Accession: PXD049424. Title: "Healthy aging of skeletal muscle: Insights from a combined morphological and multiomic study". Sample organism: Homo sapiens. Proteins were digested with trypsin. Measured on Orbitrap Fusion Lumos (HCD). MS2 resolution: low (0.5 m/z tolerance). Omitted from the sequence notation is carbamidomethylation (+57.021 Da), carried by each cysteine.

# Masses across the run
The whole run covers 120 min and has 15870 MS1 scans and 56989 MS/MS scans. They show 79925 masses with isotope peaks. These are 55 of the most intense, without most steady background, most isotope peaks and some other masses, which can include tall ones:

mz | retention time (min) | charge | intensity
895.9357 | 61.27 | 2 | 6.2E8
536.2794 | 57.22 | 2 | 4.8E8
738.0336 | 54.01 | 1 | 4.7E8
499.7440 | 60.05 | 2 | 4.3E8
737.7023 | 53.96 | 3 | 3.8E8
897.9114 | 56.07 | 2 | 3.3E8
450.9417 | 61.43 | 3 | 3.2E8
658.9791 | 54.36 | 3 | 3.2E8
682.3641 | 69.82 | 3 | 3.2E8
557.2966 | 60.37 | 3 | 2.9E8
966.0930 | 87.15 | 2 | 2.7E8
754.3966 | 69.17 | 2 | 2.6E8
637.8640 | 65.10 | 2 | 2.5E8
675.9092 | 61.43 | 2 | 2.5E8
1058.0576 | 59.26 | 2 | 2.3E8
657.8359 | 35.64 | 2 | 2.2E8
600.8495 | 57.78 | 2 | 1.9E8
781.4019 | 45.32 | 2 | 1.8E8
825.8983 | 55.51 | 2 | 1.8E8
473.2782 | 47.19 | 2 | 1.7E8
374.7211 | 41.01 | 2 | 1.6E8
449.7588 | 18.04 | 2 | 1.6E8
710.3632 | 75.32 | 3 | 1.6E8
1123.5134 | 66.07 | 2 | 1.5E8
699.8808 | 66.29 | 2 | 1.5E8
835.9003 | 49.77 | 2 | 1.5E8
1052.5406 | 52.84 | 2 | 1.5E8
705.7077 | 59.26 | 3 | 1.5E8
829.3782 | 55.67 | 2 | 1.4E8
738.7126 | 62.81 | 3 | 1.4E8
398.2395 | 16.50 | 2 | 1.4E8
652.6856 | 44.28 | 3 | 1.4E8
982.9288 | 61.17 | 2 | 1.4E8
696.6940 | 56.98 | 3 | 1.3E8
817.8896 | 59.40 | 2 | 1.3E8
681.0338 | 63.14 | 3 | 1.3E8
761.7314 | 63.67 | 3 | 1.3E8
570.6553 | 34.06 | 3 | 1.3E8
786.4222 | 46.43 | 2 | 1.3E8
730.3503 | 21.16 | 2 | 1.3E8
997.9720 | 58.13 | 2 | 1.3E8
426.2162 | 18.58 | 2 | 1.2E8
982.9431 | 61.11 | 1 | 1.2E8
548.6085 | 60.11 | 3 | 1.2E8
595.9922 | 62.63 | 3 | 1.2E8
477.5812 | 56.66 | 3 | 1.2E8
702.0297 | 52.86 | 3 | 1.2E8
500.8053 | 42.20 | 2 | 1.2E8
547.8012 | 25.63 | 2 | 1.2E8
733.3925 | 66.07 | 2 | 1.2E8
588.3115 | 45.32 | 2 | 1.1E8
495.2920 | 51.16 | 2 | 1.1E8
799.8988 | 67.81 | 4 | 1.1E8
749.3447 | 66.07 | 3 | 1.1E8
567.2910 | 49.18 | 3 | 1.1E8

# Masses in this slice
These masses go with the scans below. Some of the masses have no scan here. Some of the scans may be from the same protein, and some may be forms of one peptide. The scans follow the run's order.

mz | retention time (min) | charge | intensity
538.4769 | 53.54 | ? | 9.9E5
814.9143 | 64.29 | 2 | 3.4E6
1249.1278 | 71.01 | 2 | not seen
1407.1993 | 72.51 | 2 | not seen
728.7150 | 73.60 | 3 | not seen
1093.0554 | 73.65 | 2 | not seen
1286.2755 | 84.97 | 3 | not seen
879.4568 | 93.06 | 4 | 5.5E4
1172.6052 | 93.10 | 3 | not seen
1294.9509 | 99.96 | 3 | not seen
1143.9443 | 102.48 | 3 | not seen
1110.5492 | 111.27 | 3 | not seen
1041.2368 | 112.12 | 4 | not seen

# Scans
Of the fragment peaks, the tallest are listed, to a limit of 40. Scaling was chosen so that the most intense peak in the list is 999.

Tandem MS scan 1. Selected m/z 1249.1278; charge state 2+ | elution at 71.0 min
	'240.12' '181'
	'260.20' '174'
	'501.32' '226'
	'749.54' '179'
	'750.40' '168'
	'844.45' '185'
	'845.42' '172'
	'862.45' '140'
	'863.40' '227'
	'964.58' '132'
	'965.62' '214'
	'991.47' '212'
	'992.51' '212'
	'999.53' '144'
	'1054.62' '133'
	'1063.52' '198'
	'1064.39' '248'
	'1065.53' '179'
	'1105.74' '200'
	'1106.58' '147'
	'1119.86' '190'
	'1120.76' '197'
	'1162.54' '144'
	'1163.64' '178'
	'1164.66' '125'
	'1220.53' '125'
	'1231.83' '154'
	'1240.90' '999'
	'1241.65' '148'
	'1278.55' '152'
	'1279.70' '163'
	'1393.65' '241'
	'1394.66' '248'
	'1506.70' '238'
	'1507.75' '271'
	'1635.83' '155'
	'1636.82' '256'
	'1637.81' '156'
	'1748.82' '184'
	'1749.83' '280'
ID: EKSEFKLELDDVTSN[+0.9840]MEQIIK - 55%; or EKSEFKLELDDVTSNMEQ[+0.9840]IIK - 20%; or other - 25%
What each peak is for the first candidate: b2-H2O = 240.12, y2 = 260.20, y4 = 501.32, b6 = 749.54, b7-H2O = 844.45, b7 = 862.45, b8 = 991.47, y9 = 1064.39, y9 iso1 = 1065.53, y19^2+ = 1120.76, y10 = 1163.64, y10 iso1 = 1164.66, y11 = 1278.55, y12 = 1393.65, y12 iso1 = 1394.66, y13 = 1506.70, y13 iso1 = 1507.75, y14 = 1635.83, y15 = 1748.82

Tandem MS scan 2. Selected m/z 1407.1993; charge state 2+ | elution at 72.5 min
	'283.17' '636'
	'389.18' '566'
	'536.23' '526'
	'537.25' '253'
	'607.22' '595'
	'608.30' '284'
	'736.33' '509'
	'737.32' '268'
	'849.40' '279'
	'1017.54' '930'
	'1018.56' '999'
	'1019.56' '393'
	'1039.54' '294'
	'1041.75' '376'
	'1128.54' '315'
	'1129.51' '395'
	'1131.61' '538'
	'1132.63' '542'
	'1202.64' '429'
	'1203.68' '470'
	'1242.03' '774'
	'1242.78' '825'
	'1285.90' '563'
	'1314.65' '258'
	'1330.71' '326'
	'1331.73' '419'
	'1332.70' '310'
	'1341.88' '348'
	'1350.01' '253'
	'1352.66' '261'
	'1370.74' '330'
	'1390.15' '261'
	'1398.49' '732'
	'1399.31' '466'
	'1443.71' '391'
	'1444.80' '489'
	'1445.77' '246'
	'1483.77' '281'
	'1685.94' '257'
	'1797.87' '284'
ID: DQSPGKGTLEDQ[+0.9840]IIQANPALEAFGNAK - 65%; or DQ[+0.9840]SPGKGTLEDQIIQANPALEAFGNAK - 15%; or other - 20%
What each peak is for the first candidate: y4 = 389.18, y5 = 536.23, y5 iso1 = 537.25, y6 = 607.22, y6 iso1 = 608.30, y7 = 736.33, y7 iso1 = 737.32, y8 = 849.40, y10 = 1017.54, b20^2+ = 1039.54, b11 = 1128.54, y11 = 1131.61, y12 = 1202.64, y25^2+ = 1285.90, y13 = 1330.71, y26^2+ = 1350.01, b13-H2O = 1352.66, b13 = 1370.74, parent-H2O^2+ = 1398.49, y14 = 1443.71, b14 = 1483.77, y16 = 1685.94

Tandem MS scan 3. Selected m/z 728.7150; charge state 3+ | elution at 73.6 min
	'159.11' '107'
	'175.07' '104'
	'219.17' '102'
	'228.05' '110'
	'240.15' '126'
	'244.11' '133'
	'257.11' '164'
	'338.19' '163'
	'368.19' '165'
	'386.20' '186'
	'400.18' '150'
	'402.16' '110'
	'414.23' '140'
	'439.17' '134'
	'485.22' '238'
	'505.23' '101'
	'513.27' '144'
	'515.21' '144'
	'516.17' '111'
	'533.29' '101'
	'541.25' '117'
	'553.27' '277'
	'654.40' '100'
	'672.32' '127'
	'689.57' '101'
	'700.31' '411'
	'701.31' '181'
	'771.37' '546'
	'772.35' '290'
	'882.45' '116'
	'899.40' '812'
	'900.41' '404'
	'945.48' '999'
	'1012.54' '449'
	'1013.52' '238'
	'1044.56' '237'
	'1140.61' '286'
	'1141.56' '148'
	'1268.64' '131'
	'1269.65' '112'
ID: FANSLVGVQQQLQAFNTYR - 99%
What each peak is: y1 = 175.07, b2 = 219.17, y2 = 338.19, y6^2+ = 386.20, b4-H2O = 402.16, y3 = 439.17, a5 = 505.23, b5-H2O = 515.21, b5 = 533.29, y4 = 553.27, b7-NH3 = 672.32, y5 = 700.31, y5 iso1 = 701.31, y6 = 771.37, y6 iso1 = 772.35, y7-NH3 = 882.45, y7 = 899.40, y7 iso1 = 900.41, y8 = 1012.54, y8 iso1 = 1013.52, b10 = 1044.56, y9 = 1140.61, y9 iso1 = 1141.56, y10 = 1268.64, y10 iso1 = 1269.65

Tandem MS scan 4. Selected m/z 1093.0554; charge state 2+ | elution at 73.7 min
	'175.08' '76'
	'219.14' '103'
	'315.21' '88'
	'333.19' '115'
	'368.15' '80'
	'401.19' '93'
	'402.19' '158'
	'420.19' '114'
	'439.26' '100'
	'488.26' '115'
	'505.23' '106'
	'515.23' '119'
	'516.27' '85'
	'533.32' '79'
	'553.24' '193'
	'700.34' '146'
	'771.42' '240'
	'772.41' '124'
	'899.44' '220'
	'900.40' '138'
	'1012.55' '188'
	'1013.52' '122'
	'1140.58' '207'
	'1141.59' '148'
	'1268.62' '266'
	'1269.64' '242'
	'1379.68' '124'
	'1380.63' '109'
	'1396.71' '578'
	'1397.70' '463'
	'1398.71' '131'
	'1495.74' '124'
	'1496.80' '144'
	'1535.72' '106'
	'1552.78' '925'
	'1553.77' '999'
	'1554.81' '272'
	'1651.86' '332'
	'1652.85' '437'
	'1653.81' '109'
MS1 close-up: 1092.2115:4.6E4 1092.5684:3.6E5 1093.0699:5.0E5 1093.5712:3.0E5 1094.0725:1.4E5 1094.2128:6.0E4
ID: FANSLVGVQQQLQ[+0.9840]AFNTYR - 35%; or FANSLVGVQ[+0.9840]QQLQAFNTYR - 25%; or FANSLVGVQQ[+0.9840]QLQAFNTYR - 20%; or FANSLVGVQQQ[+0.9840]LQAFNTYR - 15%
What each peak is for the first candidate: y1 = 175.08, b2 = 219.14, b3-H2O = 315.21, b3 = 333.19, b4-H2O = 402.19, b4 = 420.19, y3 = 439.26, a5 = 505.23, b5-H2O = 515.23, b5 = 533.32, y4 = 553.24, y5 = 700.34, y6 or b8-NH3 = 771.42, b9-NH3 = 899.44, y7 = 900.40, y8 = 1013.52, y9 = 1141.59, b12-NH3 = 1268.62, y10 = 1269.64, y11-H2O = 1379.68, b13-H2O = 1396.71, y11 = 1397.70, y11 iso1 = 1398.71, y12 = 1496.80, y13-H2O = 1535.72, y13 = 1553.77, y13 iso1 = 1554.81, y14 = 1652.85, y14 iso1 = 1653.81

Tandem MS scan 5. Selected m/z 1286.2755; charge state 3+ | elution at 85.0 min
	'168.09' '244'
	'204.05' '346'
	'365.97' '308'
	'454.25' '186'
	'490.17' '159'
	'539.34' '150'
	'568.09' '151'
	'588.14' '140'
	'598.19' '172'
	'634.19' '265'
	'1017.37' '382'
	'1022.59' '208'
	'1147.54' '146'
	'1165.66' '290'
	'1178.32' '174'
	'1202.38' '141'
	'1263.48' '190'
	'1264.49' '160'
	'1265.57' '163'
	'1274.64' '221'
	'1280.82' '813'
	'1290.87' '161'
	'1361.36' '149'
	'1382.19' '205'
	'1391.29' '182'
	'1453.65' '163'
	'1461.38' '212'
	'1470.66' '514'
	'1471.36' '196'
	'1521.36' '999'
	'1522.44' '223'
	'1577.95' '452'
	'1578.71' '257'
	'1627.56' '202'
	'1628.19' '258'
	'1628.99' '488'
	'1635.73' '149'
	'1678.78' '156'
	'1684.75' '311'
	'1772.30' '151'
ID: QEGSSLTLTCEAESSQDLEFQ[+0.9840]WLREETGQVLER - 35%; or QEGSSLTLTCEAESSQDLEFQWLREETGQ[+0.9840]VLER - 25%; or QEGSSLTLTCEAESSQ[+0.9840]DLEFQWLREETGQVLER - 20%; or other - 20%
What each peak is for the first candidate: b10^2+ = 539.34, y16^2+ = 1017.37, y21^2+ = 1290.87, y24^2+ = 1470.66, y25^2+ = 1521.36, y26^2+ = 1577.95, y27^2+ = 1628.19, y28^2+ = 1684.75, y30^2+ = 1772.30

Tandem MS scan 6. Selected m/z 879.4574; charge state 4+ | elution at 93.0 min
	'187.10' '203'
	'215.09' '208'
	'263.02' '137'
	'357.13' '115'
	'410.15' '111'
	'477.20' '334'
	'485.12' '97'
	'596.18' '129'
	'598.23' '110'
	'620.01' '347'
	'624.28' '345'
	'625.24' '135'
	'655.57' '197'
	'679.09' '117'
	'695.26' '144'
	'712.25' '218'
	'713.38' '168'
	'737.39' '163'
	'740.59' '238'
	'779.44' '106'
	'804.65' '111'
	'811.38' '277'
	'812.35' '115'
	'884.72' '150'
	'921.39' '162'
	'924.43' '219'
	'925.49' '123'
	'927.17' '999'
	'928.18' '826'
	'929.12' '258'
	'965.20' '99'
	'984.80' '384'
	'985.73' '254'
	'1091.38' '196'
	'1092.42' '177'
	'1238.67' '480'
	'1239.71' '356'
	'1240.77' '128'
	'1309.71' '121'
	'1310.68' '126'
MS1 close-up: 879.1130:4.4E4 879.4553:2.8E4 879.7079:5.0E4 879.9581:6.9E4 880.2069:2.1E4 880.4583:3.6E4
ID: DVFDFIPGSDQLNVISCQGLAPSQGRPGLSLVK - 90%
What each peak is: a2 = 187.10, b2 = 215.09, b4 = 477.20, y12^2+ = 620.01, b5 = 624.28, b5 iso1 = 625.24, y13^2+ = 655.57, b6 = 737.39, y15^2+ = 740.59, y16^2+ = 804.65, y17^2+ = 884.72, y27^3+ = 927.17, y19^2+ = 984.80, y21^2+ = 1091.38, y12 = 1238.67, y12 iso1 = 1239.71, y13 = 1309.71

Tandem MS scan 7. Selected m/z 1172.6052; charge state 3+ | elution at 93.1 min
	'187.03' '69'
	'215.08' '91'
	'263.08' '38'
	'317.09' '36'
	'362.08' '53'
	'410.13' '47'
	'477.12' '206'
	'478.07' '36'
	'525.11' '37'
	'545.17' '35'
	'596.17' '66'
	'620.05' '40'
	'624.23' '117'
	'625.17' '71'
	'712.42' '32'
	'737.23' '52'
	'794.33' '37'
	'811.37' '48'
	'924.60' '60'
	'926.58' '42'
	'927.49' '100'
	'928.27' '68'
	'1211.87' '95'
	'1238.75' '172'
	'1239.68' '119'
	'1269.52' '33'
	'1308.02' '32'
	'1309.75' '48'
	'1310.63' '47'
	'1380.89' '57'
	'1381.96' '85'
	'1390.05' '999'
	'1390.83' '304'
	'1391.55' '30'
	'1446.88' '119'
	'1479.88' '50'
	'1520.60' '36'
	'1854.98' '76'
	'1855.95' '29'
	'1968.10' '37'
ID: DVFDFIPGSDQLNVISCQGLAPSQGRPGLSLVK isolated at M+1 - 55%; or DVFDFIPGSDQLN[+0.9840]VISCQGLAPSQGRPGLSLVK - 15%; or DVFDFIPGSDQ[+0.9840]LNVISCQGLAPSQGRPGLSLVK - 10%; or other - 20%
What each peak is for the first candidate: a2 = 187.03, b2 = 215.08, b3 = 362.08, b4 = 477.12, b4 iso1 = 478.07, a5 = 596.17, y12^2+ = 620.05, b5 = 624.23, y14^2+ = 712.42, b6 = 737.23, y9 = 926.58, y23^2+ = 1211.87, y12 = 1238.75, y12 iso1 = 1239.68, y13 = 1309.75, y13 iso1 = 1310.63, y27-H2O^2+ = 1380.89, y27^2+ = 1390.05, y15 = 1479.88, y18 = 1854.98, y18 iso1 = 1855.95, y19 = 1968.10

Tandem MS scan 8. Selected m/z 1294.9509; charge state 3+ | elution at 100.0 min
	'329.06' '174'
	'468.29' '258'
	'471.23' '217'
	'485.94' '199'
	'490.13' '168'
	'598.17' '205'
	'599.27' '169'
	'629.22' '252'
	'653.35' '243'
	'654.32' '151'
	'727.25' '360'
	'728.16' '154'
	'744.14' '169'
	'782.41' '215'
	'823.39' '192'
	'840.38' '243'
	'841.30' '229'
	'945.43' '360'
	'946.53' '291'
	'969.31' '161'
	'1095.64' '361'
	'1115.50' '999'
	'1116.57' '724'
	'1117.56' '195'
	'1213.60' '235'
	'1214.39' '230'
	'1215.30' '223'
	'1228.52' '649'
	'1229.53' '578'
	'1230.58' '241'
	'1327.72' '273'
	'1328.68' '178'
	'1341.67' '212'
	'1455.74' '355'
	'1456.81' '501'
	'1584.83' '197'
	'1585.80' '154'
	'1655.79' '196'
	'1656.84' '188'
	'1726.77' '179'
ID: QIQDLELSSVEVDPCGDAQAAAEGAVLGLYEYDDLK isolated at M+1 - 90%
What each peak is: b4-NH3 = 468.29, y4 = 490.13, b5 = 598.17, y5 = 653.35, b6 = 727.25, b6 iso1 = 728.16, y6 = 782.41, b7-NH3 = 823.39, b7 = 840.38, y7 = 945.43, b10-H2O = 1095.64, y9 = 1115.50, y9 iso1 = 1116.57, y23^2+ = 1213.60, y10 = 1228.52, y10 iso1 = 1229.53, y11 or b26^2+ = 1327.72, b12 = 1341.67, y13 = 1455.74, b13 = 1456.81, y14 = 1584.83, y14 iso1 = 1585.80, y15 = 1655.79, y15 iso1 = 1656.84, y16 = 1726.77

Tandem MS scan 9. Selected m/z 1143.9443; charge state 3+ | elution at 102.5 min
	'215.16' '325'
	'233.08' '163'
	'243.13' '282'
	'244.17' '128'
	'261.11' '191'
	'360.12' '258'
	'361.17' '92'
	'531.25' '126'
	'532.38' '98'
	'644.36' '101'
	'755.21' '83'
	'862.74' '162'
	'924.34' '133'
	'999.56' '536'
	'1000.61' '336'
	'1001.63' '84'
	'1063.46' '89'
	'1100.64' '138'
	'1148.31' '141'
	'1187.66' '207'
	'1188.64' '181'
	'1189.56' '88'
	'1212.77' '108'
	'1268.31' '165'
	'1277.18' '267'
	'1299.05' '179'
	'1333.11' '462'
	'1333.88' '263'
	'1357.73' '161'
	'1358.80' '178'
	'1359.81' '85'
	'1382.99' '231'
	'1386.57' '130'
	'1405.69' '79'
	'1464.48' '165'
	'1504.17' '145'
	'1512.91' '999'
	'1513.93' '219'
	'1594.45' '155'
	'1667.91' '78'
ID: EIYPYVIQELRPTLN[+0.9840]ELGISTPEELGLDKV - 65%; or EIYPYVIQ[+0.9840]ELRPTLNELGISTPEELGLDKV - 15%; or other - 20%
What each peak is for the first candidate: a2 = 215.16, b2 = 243.13, y5 = 531.25, y6 = 644.36, y9 = 999.56, y9 iso1 = 1000.61, y28^3+ = 1063.46, y10 = 1100.64, y21^2+ = 1148.31, y11 = 1187.66, y11 iso1 = 1188.64, y22^2+ = 1212.77, y24^2+ = 1333.11, y13 = 1357.73, y25^2+ = 1382.99, y26^2+ = 1464.48, y27^2+ = 1512.91, y28^2+ = 1594.45

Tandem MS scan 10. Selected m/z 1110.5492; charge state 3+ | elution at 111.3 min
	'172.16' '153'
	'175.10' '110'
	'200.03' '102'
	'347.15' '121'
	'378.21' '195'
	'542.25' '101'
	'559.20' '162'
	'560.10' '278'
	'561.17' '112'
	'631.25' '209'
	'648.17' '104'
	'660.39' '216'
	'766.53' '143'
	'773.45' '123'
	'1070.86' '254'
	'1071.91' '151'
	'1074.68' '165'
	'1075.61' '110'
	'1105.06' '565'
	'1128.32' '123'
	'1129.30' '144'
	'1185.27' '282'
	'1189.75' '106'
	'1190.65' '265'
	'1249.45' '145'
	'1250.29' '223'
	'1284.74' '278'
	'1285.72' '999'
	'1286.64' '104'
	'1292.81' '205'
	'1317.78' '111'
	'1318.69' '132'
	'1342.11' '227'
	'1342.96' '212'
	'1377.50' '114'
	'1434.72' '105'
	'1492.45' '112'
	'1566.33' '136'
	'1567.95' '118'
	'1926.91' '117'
ID: QAFDDAIAELDTLNEDSYKDSTLIMQLLR isolated at M+1 - 45%; or QAFDDAIAELDTLN[+0.9840]EDSYKDSTLIMQLLR - 40%; or other - 15%
What each peak is for the first candidate: a2 = 172.16, y1 = 175.10, b2 = 200.03, b3 = 347.15, b5-H2O = 559.20, b5-NH3 = 560.10, b5-NH3 iso1 = 561.17, b6-NH3 = 631.25, b6 = 648.17, y5 = 660.39, y6 = 773.45, y18^2+ or b19^2+ = 1070.86, y9 = 1074.68, y9 iso1 = 1075.61, y19^2+ or b20^2+ = 1128.32, y10 = 1189.75, y21^2+ = 1249.45, y22^2+ = 1284.74, y11 = 1317.78, y25^2+ = 1434.72, y13 = 1567.95

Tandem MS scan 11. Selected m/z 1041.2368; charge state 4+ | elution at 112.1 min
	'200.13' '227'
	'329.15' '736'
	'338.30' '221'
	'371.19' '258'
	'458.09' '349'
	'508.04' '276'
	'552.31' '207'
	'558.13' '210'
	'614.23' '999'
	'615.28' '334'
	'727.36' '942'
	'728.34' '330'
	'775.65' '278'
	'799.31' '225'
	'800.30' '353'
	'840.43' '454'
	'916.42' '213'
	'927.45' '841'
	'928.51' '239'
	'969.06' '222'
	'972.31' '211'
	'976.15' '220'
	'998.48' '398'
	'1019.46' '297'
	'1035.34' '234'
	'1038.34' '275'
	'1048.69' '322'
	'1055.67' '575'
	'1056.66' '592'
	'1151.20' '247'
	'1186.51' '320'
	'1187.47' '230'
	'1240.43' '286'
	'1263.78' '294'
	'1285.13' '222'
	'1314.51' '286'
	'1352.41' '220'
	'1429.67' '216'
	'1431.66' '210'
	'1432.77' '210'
ID: EAVAQAMVLEMFREEDYYNDDVLDQMGASILGVEGPR isolated at M+1 - 80%; or EAVAQAMVLEMFREEDYYN[+0.9840]DDVLDQMGASILGVEGPR - 10%
What each peak is for the first candidate: y3 = 329.15, b4 = 371.19, y4 = 458.09, y6 = 614.23, y6 iso1 = 615.28, y7 = 727.36, y7 iso1 = 728.34, b8 = 800.30, y8 = 840.43, y9 = 927.45, y9 iso1 = 928.51, y10 = 998.48, y11 = 1055.67, y12 = 1186.51, y12 iso1 = 1187.47, y13 = 1314.51, y14 = 1429.67

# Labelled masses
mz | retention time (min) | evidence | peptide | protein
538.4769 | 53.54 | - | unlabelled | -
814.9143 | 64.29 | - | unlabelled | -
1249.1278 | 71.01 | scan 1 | EKSEFKLELDDVTSN[+0.9840]MEQIIK (uncertain) | MYH7 (or a close relative), if the peptide is right
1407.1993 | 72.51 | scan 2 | DQSPGKGTLEDQ[+0.9840]IIQANPALEAFGNAK (uncertain) | MYH7, if the peptide is right
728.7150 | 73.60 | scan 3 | FANSLVGVQQQLQAFNTYR | SPTBN1
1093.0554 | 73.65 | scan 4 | FANSLVGVQQQLQ[+0.9840]AFNTYR (site uncertain) | SPTBN1
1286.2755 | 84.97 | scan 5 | QEGSSLTLTCEAESSQDLEFQ[+0.9840]WLREETGQVLER (only a guess) | MCAM, if the peptide is right
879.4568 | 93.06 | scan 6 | DVFDFIPGSDQLNVISCQGLAPSQGRPGLSLVK | COL6A1
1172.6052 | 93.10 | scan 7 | DVFDFIPGSDQLNVISCQGLAPSQGRPGLSLVK isolated at M+1 (modification uncertain) | COL6A1
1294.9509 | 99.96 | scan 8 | QIQDLELSSVEVDPCGDAQAAAEGAVLGLYEYDDLK isolated at M+1 | LAP3
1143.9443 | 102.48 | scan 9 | EIYPYVIQELRPTLN[+0.9840]ELGISTPEELGLDKV (site uncertain) | COX5A
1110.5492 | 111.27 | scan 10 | QAFDDAIAELDTLNEDSYKDSTLIMQLLR isolated at M+1 (modification uncertain) | YWHAH
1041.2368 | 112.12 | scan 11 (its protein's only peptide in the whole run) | EAVAQAMVLEMFREEDYYNDDVLDQMGASILGVEGPR isolated at M+1 (uncertain) | NLRX1 (rests on one peptide)